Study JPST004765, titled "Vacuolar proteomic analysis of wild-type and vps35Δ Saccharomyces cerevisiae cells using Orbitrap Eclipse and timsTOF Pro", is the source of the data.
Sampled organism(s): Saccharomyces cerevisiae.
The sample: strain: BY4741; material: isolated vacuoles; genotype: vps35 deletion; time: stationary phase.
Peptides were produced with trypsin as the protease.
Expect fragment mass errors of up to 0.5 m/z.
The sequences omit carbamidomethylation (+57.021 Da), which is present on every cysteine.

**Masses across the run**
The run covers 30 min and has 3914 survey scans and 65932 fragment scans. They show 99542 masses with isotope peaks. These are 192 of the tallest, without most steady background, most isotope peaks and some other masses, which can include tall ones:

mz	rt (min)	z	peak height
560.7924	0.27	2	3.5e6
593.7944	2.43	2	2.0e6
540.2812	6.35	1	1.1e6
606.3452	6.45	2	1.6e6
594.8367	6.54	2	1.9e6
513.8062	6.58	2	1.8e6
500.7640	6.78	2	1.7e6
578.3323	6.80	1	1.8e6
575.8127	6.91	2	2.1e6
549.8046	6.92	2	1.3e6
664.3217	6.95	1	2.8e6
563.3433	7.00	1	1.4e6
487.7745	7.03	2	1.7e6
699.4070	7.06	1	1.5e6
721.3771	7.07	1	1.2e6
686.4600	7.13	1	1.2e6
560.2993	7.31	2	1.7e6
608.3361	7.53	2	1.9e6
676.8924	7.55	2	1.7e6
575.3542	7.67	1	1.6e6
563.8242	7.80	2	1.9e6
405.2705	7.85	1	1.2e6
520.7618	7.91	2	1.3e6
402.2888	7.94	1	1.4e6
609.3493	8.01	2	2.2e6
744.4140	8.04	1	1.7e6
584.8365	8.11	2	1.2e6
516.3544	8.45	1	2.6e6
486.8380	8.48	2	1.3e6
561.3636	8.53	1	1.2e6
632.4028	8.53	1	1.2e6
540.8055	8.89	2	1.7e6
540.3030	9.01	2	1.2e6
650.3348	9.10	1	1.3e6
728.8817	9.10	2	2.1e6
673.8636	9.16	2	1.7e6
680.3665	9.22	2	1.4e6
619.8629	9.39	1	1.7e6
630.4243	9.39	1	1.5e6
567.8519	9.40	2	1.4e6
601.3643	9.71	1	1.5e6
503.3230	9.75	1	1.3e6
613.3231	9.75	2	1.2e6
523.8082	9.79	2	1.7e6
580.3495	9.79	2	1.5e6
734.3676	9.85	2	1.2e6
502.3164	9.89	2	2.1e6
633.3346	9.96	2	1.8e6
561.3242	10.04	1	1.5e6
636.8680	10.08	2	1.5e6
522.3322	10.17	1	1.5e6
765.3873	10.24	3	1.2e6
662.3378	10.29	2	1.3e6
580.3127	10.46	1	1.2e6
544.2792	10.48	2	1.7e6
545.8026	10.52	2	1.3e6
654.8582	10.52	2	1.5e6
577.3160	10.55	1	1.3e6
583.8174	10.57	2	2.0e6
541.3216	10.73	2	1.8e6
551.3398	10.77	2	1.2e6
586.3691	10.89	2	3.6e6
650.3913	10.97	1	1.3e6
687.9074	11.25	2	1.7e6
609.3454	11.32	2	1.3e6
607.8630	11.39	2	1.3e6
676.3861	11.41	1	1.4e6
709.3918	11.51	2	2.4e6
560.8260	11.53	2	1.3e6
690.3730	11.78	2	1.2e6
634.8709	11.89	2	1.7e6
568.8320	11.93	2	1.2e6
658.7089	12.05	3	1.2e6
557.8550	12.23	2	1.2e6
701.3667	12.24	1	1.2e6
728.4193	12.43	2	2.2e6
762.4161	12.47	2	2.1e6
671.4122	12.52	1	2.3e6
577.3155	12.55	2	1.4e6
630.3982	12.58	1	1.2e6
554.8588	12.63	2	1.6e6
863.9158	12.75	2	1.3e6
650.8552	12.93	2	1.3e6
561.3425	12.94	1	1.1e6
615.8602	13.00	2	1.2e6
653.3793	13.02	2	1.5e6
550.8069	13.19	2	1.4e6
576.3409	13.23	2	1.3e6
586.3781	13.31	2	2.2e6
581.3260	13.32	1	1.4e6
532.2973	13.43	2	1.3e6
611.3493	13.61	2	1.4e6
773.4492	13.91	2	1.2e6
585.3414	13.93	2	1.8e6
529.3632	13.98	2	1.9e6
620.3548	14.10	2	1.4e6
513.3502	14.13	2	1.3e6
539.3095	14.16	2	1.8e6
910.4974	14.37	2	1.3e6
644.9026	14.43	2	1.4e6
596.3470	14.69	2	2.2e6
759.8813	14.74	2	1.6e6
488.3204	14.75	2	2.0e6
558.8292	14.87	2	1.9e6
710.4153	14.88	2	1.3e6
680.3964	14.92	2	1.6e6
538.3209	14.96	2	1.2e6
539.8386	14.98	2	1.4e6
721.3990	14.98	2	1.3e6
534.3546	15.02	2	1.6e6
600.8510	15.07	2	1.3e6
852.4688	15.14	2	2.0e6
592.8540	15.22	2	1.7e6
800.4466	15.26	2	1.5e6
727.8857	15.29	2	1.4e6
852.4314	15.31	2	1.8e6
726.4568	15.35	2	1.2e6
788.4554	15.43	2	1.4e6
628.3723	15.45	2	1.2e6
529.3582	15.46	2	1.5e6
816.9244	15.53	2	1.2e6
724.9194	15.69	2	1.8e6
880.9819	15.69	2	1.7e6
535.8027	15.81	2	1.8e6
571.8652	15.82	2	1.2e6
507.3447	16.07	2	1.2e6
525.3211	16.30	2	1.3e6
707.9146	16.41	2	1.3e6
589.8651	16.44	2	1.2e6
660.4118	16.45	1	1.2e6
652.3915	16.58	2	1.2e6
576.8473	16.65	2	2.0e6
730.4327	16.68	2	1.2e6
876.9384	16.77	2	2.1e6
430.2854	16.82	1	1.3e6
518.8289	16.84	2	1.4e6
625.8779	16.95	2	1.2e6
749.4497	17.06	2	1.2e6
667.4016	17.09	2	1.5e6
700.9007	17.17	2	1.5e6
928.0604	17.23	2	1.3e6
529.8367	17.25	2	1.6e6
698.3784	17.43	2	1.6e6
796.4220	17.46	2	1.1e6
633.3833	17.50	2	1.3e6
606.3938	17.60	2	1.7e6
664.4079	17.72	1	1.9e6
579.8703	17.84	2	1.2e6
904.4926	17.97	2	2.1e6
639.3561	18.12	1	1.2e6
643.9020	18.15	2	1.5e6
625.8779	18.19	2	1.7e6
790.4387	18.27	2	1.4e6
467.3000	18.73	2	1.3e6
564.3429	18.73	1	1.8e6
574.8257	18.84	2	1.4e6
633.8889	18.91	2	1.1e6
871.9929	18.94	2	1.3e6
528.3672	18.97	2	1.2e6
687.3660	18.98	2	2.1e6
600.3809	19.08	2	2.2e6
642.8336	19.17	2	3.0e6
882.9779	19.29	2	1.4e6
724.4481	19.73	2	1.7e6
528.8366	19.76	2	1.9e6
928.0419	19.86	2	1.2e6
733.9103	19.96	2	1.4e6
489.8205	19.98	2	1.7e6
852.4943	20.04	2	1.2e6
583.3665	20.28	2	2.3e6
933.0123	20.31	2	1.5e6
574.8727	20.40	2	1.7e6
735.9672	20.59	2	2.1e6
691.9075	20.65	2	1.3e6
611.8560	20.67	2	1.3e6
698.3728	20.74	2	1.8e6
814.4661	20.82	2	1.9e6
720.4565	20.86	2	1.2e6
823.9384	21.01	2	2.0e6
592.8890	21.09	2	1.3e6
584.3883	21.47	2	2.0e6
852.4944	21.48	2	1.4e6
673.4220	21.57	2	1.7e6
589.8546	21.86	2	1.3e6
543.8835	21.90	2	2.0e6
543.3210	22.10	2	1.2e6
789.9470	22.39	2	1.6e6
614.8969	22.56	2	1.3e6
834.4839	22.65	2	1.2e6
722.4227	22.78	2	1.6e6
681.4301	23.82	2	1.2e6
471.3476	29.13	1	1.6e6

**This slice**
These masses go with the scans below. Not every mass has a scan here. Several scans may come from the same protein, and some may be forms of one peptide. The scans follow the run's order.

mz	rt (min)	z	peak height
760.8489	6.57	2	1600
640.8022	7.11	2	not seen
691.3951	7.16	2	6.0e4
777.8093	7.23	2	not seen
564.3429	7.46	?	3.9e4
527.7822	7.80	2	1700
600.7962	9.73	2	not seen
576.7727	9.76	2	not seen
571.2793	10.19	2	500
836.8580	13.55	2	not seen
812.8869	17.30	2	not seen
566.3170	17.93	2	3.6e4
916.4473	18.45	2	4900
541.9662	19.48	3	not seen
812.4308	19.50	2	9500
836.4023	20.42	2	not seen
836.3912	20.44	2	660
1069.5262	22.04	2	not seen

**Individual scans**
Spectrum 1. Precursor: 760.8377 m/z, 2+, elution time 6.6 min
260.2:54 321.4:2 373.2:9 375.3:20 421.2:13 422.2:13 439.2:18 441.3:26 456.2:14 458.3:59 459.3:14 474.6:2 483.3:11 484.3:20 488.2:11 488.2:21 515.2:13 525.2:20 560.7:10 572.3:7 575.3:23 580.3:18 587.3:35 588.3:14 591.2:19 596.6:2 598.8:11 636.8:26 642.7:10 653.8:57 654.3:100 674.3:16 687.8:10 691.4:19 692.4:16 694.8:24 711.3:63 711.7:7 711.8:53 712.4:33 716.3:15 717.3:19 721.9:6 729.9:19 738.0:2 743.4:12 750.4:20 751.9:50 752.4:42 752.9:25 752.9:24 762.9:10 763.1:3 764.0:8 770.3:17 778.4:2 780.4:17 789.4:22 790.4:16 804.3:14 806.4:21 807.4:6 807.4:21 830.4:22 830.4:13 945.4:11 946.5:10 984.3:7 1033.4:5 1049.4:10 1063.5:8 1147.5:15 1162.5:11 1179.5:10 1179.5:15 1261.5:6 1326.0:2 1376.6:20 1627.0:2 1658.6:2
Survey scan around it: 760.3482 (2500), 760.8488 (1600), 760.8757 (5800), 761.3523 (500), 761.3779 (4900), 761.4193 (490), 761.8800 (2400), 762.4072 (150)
Possible peptides:
1) VDKDEQDNSDDLK [confident, 99%]
Source protein: Uncharacterized protein YGR237C (YGR237C, P50089)
Fragment annotation:
260.2 y2
375.3 y3
441.3 b4-NH3
458.3 b4
459.3 b4 M+1
587.3 b5
588.3 b5 M+1
653.8 y11^2
674.3 y6-NH3
687.8 b12^2
691.4 y6
711.3 y12^2
751.9 p-H2O^2
789.4 y7-NH3
806.4 y7
807.4 y7 M+1
830.4 b7
1063.5 y9
1261.5 b11

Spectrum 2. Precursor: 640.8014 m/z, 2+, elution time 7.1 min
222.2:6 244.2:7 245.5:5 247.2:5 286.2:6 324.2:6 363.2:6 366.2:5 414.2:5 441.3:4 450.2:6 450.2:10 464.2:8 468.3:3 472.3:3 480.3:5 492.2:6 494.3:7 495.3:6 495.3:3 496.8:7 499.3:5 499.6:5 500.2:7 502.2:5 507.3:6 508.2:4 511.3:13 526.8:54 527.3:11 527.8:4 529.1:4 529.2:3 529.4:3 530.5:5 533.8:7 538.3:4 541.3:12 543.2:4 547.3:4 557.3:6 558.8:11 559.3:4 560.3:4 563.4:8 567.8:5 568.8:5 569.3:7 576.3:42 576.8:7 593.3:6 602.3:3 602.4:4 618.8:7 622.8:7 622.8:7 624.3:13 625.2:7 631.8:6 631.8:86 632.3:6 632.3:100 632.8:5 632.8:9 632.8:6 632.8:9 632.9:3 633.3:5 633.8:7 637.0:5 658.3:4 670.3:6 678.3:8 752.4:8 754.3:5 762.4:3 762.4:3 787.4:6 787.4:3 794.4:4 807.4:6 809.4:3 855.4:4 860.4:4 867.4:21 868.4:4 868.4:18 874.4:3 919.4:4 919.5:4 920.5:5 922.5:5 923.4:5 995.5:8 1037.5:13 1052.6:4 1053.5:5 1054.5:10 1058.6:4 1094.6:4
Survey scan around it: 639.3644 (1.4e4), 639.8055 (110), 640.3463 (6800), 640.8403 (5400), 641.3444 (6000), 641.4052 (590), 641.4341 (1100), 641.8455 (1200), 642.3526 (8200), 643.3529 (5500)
Possible peptides:
1) EVGKDEESYPK [confident, 99%]
Source protein: Ergosteryl-beta-glucosidase (EGH1, P40566)
Fragment annotation:
244.2 y2
286.2 b3
414.2 b4
494.3 y4
511.3 b5-H2O
526.8 y9^2
529.2 b5
558.8 b10-H2O^2
576.3 y10^2
631.8 p-H2O^2
658.3 b6
752.4 y6
787.4 b7
867.4 y7
868.4 y7 M+1
874.4 b8
995.5 y8
1037.5 b9
1052.6 y9

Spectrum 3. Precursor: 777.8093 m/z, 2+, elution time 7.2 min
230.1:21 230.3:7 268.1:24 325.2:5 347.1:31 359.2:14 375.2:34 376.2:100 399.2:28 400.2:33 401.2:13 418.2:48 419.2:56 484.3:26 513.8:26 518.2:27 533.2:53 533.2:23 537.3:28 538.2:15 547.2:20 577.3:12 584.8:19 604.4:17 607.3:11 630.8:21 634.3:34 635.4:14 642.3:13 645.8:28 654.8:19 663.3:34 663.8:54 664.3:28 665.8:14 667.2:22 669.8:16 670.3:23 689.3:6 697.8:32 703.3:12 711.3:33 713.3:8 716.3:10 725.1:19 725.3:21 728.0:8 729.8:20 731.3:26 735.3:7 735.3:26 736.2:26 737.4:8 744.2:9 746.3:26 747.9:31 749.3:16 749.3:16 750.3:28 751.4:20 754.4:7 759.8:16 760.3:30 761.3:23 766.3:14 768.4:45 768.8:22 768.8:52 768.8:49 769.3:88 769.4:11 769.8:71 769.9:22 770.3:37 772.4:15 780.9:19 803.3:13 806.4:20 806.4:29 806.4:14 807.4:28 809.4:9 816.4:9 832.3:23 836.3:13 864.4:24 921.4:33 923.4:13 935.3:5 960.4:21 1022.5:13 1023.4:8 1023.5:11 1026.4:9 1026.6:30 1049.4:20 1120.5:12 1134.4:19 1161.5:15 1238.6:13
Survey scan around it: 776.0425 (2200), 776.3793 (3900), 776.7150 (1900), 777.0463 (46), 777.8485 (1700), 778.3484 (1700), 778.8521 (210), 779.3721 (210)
Possible peptides:
1) DNSTDTDSDDISNR [confident, 99%]
Source protein: NuA3 HAT complex component NTO1 (NTO1, Q12311)
Fragment annotation:
230.1 b2
359.2 y3-NH3
376.2 y3
400.2 b4-H2O
418.2 b4
533.2 b5
604.4 y5
634.3 b6
635.4 b6 M+1
663.3 y12^2
731.3 b7-H2O
749.3 b7
768.8 p-H2O^2
806.4 y7
836.3 b8
921.4 y8
1022.5 y9
1023.4 y9 M+1
1049.4 b10-NH3
1120.5 y10-NH3
1161.5 b11-H2O
1238.6 y11

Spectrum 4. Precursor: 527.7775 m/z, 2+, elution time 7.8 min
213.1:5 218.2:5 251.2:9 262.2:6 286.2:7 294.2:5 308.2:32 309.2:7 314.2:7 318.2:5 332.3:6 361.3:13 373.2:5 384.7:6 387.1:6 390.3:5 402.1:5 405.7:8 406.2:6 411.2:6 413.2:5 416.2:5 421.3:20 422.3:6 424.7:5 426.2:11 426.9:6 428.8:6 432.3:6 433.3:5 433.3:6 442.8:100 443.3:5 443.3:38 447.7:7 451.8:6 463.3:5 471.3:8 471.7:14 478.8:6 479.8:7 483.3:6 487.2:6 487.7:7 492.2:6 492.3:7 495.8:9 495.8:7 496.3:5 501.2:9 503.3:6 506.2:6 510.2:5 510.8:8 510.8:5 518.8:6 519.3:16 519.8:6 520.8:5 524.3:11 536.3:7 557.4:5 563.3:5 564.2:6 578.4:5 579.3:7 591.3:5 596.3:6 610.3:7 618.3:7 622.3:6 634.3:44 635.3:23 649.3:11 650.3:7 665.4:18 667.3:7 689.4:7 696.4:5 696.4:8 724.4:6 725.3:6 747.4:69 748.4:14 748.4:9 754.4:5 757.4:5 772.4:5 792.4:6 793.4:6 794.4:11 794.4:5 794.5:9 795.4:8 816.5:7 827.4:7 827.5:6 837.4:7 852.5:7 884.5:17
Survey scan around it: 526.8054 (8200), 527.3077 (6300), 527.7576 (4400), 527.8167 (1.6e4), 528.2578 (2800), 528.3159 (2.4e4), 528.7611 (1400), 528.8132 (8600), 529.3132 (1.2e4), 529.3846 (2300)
Possible peptides:
1) AVHIDETAAK [confident, 99%]
Source protein: Serine/arginine (SR)-type shuttling mRNA binding protein GBP2 (GBP2, P25555)
Fragment annotation:
218.2 y2
251.2 y5-H2O^2
308.2 b3
373.2 y4-NH3
390.3 y4
421.3 b4
422.3 b4 M+1
442.8 y8^2
501.2 y5-H2O
519.3 y5
536.3 b5
634.3 y6
635.3 y6 M+1
665.4 b6
747.4 y7
837.4 b8
884.5 y8

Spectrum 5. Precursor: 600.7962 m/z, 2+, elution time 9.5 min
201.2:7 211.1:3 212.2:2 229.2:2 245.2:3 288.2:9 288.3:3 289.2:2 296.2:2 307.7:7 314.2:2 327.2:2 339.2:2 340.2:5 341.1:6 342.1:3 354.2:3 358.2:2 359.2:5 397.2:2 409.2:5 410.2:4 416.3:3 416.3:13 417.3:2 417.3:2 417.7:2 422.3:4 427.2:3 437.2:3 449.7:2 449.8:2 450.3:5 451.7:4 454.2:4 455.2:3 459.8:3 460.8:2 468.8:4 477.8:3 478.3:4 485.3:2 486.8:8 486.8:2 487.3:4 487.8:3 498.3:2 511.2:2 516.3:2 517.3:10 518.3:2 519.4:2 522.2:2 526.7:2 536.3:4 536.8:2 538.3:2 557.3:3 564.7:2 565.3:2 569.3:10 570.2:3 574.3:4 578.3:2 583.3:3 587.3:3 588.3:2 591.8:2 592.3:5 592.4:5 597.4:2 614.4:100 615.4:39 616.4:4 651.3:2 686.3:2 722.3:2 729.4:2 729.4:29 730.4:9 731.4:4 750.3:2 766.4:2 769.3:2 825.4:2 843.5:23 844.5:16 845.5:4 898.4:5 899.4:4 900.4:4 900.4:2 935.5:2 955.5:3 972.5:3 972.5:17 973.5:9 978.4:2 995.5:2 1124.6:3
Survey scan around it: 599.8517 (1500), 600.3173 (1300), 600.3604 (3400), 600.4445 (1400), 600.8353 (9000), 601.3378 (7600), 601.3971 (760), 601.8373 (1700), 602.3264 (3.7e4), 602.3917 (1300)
Possible peptides:
1) EVENDPTQLR [confident, 99%]
Source protein: Acetyl-CoA carboxylase (ACC1, Q00955)
Fragment annotation:
201.2 a2
211.1 b2-H2O
229.2 b2
288.2 y2
340.2 b3-H2O
358.2 b3
416.3 y3
417.3 y3 M+1
454.2 b4-H2O
517.3 y4
518.3 y4 M+1
569.3 b5-H2O
587.3 b5
597.4 y5-NH3
614.4 y5
615.4 y5 M+1
729.4 y6
730.4 y6 M+1
825.4 y7-H2O
843.5 y7
955.5 y8-NH3
972.5 y8
973.5 y8 M+1

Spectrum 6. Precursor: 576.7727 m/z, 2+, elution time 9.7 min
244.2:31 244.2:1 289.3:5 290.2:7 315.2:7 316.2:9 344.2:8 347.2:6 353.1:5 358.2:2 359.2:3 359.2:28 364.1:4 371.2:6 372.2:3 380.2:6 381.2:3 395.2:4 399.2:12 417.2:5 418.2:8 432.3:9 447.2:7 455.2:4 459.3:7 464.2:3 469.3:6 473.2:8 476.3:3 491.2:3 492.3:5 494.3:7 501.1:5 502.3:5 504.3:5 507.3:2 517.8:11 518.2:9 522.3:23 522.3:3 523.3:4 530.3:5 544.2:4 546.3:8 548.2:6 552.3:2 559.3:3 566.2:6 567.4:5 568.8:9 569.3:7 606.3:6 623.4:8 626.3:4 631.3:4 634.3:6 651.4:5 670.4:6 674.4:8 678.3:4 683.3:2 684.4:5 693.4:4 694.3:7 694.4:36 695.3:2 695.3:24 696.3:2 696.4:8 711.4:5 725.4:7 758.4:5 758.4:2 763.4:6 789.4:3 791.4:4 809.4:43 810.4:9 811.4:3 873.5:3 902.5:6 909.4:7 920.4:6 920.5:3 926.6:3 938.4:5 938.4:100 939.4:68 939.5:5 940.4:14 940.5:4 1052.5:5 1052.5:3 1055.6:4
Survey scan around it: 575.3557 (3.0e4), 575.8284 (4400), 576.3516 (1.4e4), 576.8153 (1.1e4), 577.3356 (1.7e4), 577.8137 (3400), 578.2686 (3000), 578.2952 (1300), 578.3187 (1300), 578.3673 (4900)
Possible peptides:
1) TIEDATYDPK [confident, 99%]
Source protein: Uncharacterized transporter YHL008C (YHL008C, P38750)
Fragment annotation:
244.2 y2
316.2 a3
344.2 b3
359.2 y3
459.3 b4
504.3 y4-H2O
522.3 y4
530.3 b5
606.3 y5-NH3
623.4 y5
631.3 b6
694.4 y6
695.3 y6 M+1
791.4 y7-H2O
809.4 y7
810.4 y7 M+1
909.4 b8
920.4 y8-H2O
938.4 y8
939.4 y8 M+1

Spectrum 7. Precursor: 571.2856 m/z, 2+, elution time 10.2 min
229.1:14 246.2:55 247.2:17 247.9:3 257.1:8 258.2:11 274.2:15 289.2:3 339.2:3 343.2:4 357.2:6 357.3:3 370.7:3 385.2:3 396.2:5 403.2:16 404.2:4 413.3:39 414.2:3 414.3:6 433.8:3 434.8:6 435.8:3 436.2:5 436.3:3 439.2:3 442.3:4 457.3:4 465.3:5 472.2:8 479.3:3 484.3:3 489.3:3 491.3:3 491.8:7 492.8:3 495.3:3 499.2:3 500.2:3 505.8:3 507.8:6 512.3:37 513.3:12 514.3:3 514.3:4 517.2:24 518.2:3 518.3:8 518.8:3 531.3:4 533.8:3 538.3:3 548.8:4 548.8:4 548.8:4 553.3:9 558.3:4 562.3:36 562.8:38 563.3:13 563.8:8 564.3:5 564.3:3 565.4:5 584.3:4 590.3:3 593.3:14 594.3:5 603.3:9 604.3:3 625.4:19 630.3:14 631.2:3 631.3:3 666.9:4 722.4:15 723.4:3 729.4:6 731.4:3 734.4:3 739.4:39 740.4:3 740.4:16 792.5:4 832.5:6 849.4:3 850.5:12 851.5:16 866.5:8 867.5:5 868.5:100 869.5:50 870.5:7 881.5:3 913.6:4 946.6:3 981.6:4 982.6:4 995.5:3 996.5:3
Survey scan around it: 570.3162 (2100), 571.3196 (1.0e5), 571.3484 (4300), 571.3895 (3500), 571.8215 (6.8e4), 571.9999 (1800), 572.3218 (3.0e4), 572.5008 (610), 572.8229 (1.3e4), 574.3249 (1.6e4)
Possible peptides:
1) CIENIVHEK [confident, 99%]
Source protein: Transcriptional regulatory protein SIN3 (SIN3, P22579)
Fragment annotation:
246.2 a2
258.2 y2-H2O
274.2 b2
385.2 b3-H2O
396.2 y3-NH3
403.2 b3
404.2 b3 M+1
413.3 y3
414.2 y3 M+1
495.3 y4-NH3
499.2 b4-H2O
500.2 b4-NH3
512.3 y4
513.3 y4 M+1
517.2 b4
518.2 b4 M+1
562.3 p-H2O^2
625.4 y5
630.3 b5
631.2 b5 M+1
722.4 y6-NH3
723.4 y6-NH3 M+1
729.4 b6
739.4 y6
740.4 y6 M+1
849.4 b7-NH3
850.5 y7-H2O
851.5 y7-NH3
866.5 b7
867.5 b7 M+1
868.5 y7
869.5 y7 M+1
981.6 y8
995.5 b8

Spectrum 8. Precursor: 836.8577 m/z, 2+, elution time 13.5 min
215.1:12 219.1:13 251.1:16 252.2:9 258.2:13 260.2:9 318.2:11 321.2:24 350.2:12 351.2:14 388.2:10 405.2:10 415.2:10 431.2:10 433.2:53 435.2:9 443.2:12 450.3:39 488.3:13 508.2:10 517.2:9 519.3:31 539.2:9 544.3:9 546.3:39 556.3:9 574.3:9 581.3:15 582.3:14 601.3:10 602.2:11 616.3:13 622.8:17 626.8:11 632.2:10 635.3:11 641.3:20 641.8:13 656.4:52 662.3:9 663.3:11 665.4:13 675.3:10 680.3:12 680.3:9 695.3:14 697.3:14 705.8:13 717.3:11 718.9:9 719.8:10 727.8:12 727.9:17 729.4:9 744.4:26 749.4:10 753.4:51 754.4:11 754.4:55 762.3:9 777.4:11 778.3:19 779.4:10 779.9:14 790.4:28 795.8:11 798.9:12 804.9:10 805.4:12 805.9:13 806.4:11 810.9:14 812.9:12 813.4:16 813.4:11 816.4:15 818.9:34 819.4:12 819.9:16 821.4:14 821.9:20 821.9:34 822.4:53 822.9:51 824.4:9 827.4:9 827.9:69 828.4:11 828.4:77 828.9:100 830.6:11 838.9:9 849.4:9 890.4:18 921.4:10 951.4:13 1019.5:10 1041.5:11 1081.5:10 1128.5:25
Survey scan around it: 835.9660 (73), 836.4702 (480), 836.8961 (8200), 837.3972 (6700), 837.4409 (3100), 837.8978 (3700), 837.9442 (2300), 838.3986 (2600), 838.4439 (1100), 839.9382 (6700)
Possible peptides:
1) SMVDLSESENMESSK [confident, 99%]
Source protein: Uncharacterized protein YGR237C (YGR237C, P50089)
Fragment annotation:
219.1 b2
318.2 b3
321.2 y3
405.2 a4
415.2 b4-H2O
433.2 b4
450.3 y4
546.3 b5
581.3 y5
695.3 y6
744.4 b7-H2O
762.3 b7
824.4 y7
827.9 p-H2O^2
849.4 b8

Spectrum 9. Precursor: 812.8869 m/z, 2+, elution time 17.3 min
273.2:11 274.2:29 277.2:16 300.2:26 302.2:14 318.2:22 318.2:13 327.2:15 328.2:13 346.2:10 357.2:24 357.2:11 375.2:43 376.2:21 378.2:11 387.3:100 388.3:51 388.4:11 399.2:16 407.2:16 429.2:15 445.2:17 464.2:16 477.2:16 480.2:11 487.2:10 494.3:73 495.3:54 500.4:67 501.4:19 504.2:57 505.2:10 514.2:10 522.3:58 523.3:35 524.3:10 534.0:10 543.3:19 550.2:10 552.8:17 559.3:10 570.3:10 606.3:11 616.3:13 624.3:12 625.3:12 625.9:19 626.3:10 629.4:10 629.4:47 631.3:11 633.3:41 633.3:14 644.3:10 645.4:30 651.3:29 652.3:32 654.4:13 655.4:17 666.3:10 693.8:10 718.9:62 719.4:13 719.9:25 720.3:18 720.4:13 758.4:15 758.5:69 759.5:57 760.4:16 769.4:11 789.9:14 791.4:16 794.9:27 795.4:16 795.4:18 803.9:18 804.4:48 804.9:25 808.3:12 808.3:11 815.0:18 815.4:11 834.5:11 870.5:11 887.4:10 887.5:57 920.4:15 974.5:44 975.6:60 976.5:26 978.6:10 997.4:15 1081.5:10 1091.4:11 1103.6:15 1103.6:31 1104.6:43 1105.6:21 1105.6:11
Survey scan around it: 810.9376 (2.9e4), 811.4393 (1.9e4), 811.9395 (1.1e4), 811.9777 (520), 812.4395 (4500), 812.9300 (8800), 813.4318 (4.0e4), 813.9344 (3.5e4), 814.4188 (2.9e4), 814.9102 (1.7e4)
Possible peptides:
1) STEGFESEEEILVR [confident, 99%]
Source protein: Acetyl-CoA carboxylase (ACC1, Q00955)
Fragment annotation:
274.2 y2
300.2 b3-H2O
318.2 b3
357.2 b4-H2O
375.2 b4
387.3 y3
494.3 a5
500.4 y4
501.4 y4 M+1
504.2 b5-H2O
505.2 b5-H2O M+1
522.3 b5
625.9 y10^2
629.4 y5
633.3 b6-H2O
651.3 b6
654.4 y11^2
718.9 y12^2
720.3 b7-H2O
758.5 y6
769.4 y13^2
803.9 p-H2O^2
870.5 y7-NH3
887.5 y7
974.5 y8
1103.6 y9

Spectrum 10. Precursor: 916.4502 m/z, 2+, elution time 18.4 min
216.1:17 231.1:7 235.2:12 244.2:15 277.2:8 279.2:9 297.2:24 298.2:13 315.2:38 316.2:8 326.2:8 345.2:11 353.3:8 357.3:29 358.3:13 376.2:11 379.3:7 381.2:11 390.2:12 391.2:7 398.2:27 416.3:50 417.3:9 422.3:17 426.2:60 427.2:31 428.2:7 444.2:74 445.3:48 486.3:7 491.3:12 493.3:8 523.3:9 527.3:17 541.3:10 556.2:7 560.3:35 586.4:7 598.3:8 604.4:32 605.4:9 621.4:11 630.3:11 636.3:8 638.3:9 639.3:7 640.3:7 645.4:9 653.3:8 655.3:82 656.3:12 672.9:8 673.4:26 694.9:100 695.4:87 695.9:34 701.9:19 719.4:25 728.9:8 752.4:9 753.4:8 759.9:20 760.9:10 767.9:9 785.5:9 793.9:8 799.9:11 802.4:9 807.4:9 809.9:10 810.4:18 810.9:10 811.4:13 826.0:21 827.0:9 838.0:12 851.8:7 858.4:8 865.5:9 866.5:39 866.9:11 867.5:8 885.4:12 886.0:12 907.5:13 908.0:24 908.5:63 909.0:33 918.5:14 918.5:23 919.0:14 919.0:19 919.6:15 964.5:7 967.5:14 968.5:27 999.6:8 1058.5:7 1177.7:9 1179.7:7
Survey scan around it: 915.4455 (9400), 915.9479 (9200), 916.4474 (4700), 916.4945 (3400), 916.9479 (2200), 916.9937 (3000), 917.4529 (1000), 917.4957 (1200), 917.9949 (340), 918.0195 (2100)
Possible peptides:
1) VNTEPNPITFDLTNEK [fairly confident, 90%]
Source protein: Rho GDP-dissociation inhibitor (RDI1, Q12434)
Fragment annotation:
297.2 b3-H2O
315.2 b3
390.2 y3
416.3 a4
426.2 b4-H2O
444.2 b4
491.3 y4
523.3 b5-H2O
541.3 b5
586.4 y5-H2O
604.4 y5
605.4 y5 M+1
638.3 b6-NH3
655.3 b6
656.3 b6 M+1
694.9 y12^2
719.4 y6
752.4 b7
809.9 y14^2
865.5 b8
866.5 y7
866.9 y15^2
907.5 p-H2O^2
967.5 y8
1177.7 y10

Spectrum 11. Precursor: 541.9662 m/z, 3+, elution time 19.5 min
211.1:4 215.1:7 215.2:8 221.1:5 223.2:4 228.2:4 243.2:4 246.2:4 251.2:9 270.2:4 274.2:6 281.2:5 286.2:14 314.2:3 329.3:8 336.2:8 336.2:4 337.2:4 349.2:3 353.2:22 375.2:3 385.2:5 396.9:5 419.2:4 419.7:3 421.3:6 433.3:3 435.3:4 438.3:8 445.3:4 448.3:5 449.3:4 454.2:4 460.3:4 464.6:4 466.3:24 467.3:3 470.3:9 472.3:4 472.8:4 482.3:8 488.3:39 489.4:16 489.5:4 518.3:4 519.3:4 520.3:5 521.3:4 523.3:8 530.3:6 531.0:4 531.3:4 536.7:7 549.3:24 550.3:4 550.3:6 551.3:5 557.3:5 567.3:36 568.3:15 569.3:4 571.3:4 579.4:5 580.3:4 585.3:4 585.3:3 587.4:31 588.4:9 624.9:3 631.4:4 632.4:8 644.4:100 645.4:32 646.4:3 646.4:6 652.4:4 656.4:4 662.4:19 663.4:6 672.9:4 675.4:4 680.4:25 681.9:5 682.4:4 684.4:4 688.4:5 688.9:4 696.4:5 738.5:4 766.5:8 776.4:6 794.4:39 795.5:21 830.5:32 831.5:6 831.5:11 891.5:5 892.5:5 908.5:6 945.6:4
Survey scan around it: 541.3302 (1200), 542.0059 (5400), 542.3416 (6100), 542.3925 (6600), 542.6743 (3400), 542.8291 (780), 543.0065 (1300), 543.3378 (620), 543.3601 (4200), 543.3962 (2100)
Possible peptides:
1) TNHLTLNWGVEIVK [confident, 99%]
Source protein: Rho GDP-dissociation inhibitor (RDI1, Q12434)
Fragment annotation:
246.2 y2
336.2 b3-NH3
353.2 b3
448.3 b4-H2O
466.3 b4
467.3 b4 M+1
470.3 y4-H2O or y12^3
488.3 y4
489.4 y4 M+1
549.3 b5-H2O
567.3 b5
568.3 b5 M+1
587.4 y5
588.4 y5 M+1
644.4 y6
645.4 y6 M+1
662.4 b6-H2O
680.4 b6
794.4 b7
795.5 b7 M+1
830.5 y7
831.5 y7 M+1

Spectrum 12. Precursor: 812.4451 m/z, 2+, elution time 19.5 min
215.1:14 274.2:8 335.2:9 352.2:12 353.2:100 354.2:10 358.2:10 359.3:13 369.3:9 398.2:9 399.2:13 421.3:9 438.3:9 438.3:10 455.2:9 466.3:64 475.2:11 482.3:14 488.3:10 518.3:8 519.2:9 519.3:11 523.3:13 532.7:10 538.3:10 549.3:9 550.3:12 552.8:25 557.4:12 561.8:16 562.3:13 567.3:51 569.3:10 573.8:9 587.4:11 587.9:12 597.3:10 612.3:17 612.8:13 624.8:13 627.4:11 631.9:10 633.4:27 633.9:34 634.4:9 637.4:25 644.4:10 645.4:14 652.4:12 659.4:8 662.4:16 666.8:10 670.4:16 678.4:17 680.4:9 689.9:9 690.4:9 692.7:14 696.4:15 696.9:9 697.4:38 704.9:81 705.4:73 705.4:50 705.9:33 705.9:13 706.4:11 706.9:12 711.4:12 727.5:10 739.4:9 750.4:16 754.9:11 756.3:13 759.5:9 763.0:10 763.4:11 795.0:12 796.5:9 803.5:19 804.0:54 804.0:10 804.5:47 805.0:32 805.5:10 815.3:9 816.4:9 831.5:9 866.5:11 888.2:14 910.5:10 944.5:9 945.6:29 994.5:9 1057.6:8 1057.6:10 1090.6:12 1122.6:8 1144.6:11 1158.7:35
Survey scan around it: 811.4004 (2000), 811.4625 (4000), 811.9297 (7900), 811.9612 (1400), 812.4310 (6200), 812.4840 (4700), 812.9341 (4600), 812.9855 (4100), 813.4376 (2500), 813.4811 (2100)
The same neutral mass as scan 11, in a different charge state and at about the same time. The peaks in common include scan 11's b3, b4, b5, b6, y4, y5 and y6.
Possible peptides:
1) TNHLTLNWGVEIVK [confident, 99%]
Source protein: Rho GDP-dissociation inhibitor (RDI1, Q12434)
Fragment annotation:
335.2 b3-H2O
353.2 b3
354.2 b3 M+1
359.3 y3
438.3 a4
466.3 b4
488.3 y4
549.3 b5-H2O
550.3 b5-NH3
567.3 b5
587.4 y5
644.4 y6
652.4 a6
662.4 b6-H2O
680.4 b6
704.9 y12^2
803.5 p-H2O^2
944.5 y8
1057.6 y9
1158.7 y10

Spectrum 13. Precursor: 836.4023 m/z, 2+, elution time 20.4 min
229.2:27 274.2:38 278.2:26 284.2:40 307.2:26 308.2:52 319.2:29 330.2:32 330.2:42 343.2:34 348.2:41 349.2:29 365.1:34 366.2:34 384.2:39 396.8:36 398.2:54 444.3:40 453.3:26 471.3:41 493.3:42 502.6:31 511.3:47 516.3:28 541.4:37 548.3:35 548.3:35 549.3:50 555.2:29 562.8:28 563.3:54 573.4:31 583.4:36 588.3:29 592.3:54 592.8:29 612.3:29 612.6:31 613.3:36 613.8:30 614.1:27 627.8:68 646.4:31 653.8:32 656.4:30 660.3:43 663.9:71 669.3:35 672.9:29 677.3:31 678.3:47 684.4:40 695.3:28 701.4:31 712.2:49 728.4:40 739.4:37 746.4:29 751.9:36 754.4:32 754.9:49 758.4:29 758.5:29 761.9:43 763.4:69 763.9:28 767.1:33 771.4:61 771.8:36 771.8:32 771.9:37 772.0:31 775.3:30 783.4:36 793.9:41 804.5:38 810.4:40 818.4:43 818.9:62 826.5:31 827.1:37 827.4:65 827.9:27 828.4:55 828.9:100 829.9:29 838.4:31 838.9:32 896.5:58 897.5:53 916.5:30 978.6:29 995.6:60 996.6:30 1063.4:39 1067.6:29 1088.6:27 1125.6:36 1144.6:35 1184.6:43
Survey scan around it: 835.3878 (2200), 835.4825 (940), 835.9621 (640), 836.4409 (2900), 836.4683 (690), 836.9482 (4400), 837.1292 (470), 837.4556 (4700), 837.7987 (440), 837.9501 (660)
Possible peptides:
1) NPWLTGNLVEEANSQ [tentative, 60%]
Source protein: Transcriptional regulatory protein SIN3 (SIN3, P22579), if the peptide is right
Fragment annotation:
348.2 y3
398.2 b3
511.3 b4
548.3 y5
612.3 b5
669.3 b6
677.3 y6
758.4 y7-H2O
783.4 b7
827.4 p-H2O^2
896.5 b8
978.6 b9-NH3
995.6 b9
996.6 b9 M+1

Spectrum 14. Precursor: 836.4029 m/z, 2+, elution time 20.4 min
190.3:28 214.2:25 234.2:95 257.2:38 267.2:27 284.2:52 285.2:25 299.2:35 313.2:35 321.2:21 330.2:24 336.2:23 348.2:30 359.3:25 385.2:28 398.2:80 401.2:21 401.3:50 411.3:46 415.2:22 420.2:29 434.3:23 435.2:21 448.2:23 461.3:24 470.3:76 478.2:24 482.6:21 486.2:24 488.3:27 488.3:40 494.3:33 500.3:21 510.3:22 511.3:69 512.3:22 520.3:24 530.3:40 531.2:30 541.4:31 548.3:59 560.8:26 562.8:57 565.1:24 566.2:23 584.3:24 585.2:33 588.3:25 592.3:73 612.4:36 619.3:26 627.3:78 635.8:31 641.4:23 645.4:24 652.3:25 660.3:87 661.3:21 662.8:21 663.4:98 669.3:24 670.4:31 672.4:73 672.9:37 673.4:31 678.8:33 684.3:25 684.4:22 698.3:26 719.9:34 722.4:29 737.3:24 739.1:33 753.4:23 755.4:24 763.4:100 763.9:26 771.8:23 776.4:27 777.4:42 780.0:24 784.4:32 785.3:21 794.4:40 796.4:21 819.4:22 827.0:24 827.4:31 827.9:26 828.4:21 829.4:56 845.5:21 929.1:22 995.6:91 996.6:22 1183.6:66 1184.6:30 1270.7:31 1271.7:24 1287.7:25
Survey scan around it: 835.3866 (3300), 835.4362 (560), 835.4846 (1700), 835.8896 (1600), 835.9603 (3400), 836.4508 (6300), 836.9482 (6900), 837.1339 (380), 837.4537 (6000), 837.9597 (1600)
Possible peptides:
1) NPWLTGNLVEEANSQ [confident, 99%]
Source protein: Transcriptional regulatory protein SIN3 (SIN3, P22579)
Fragment annotation:
234.2 y2
330.2 y3-H2O
348.2 y3
398.2 b3
401.2 y4-H2O
494.3 b4-NH3
511.3 b4
512.3 b4 M+1
548.3 y5
584.3 a5
612.4 b5
641.4 a6
652.3 b6-NH3
669.3 b6
755.4 a7
776.4 y7
827.4 p-H2O^2
995.6 b9
996.6 b9 M+1

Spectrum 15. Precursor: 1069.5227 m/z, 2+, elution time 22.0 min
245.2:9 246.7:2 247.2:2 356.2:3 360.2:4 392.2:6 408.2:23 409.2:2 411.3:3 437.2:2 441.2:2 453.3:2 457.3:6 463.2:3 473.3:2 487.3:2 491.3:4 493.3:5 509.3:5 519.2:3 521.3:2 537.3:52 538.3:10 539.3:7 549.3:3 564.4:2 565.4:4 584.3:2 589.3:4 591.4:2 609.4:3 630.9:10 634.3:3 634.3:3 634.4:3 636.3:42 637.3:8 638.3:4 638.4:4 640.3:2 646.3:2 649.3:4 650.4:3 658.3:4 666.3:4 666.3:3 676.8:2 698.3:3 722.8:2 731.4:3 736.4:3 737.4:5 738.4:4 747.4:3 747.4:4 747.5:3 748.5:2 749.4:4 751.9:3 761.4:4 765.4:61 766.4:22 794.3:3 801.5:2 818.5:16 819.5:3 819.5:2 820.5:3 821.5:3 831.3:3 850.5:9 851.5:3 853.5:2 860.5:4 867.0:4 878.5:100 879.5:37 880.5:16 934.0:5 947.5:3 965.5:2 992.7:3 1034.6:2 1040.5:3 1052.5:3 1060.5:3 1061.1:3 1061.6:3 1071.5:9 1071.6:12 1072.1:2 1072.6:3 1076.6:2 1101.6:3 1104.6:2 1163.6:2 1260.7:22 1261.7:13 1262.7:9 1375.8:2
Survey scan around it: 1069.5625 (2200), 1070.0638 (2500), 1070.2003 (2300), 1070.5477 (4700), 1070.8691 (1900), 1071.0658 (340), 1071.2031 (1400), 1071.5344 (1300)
Possible peptides:
1) PFYEVELPESEAPSGFLAR [confident, 99%]
Source protein: Rho GDP-dissociation inhibitor (RDI1, Q12434)
Fragment annotation:
245.2 b2
408.2 b3
409.2 b3 M+1
509.3 a4
519.2 b4-H2O
537.3 b4
538.3 b4 M+1
630.9 y12^2
636.3 b5
637.3 b5 M+1
650.4 y6
737.4 a6
765.4 b6
766.4 b6 M+1
818.5 y8
819.5 y8 M+1
850.5 a7
860.5 b7-H2O
878.5 b7
879.5 b7 M+1
1034.6 y10
1076.6 a9
1104.6 b9
1260.7 y12
1261.7 y12 M+1

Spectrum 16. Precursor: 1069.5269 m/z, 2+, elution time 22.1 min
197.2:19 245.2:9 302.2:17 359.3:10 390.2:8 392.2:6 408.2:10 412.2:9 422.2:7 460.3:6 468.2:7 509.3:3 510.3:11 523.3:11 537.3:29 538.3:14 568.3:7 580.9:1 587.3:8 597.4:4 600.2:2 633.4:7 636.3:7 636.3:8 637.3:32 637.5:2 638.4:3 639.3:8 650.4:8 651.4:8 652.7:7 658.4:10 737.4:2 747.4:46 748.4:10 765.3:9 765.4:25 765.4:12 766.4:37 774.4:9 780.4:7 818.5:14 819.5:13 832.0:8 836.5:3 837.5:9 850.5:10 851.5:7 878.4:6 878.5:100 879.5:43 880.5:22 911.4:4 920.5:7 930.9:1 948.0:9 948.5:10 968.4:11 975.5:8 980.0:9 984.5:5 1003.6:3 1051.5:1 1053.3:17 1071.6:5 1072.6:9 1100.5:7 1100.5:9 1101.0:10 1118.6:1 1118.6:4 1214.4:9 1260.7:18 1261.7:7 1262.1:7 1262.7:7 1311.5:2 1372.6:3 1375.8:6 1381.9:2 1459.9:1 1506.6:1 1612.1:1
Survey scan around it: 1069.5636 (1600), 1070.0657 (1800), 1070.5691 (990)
Same precursor as scan 15 and at about the same time. Shared peaks include scan 15's b3, b4, b5, b6, b7, y6, y8 and y12.
Possible peptides:
1) PFYEVELPESEAPSGFLAR [confident, 99%]
Source protein: Rho GDP-dissociation inhibitor (RDI1, Q12434)
Fragment annotation:
245.2 b2
359.3 y3
390.2 b3-H2O
408.2 b3
509.3 a4
537.3 b4
538.3 b4 M+1
633.4 y6-NH3
636.3 b5
650.4 y6
737.4 a6
747.4 y7
748.4 y7 M+1
765.4 b6
818.5 y8
850.5 a7
878.5 b7
879.5 b7 M+1
975.5 b8
1260.7 y12
1261.7 y12 M+1

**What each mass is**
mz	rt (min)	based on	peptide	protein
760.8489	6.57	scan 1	VDKDEQDNSDDLK	YGR237C
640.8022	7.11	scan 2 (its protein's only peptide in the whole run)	EVGKDEESYPK	EGH1 (rests on one peptide)
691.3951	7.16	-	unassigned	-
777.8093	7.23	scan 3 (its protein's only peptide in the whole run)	DNSTDTDSDDISNR	NTO1 (rests on one peptide)
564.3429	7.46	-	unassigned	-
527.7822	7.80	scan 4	AVHIDETAAK	GBP2
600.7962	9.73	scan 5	EVENDPTQLR	ACC1
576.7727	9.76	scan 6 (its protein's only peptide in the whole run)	TIEDATYDPK	YHL008C (rests on one peptide)
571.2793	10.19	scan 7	CIENIVHEK	SIN3
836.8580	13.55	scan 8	SMVDLSESENMESSK	YGR237C
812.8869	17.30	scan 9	STEGFESEEEILVR	ACC1
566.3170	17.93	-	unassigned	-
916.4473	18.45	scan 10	VNTEPNPITFDLTNEK	RDI1
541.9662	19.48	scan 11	TNHLTLNWGVEIVK	RDI1
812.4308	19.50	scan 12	TNHLTLNWGVEIVK	RDI1
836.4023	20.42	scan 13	NPWLTGNLVEEANSQ (uncertain)	SIN3, if the peptide is right
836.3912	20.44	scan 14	NPWLTGNLVEEANSQ	SIN3
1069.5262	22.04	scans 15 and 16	PFYEVELPESEAPSGFLAR	RDI1

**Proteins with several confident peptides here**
- Scans 1 and 8: 2 peptides of Uncharacterized protein YGR237C (YGR237C, P50089). These scans cover residues 215-229 and 531-543 of its 785 residues.
- Scans 5 and 9: 2 peptides of Acetyl-CoA carboxylase (ACC1, Q00955). These scans cover residues 695-704 and 1228-1241 of its 2233 residues.
- Scans 7 and 14: 2 peptides of Transcriptional regulatory protein SIN3 (SIN3, P22579). These scans cover residues 732-740 and 1113-1127 of its 1536 residues. Scan 13 may belong here too.
- Scans 10, 11, 12, 15 and 16: 3 peptides of Rho GDP-dissociation inhibitor (RDI1, Q12434). These scans cover residues 75-90, 155-173 and 188-201 of its 202 residues.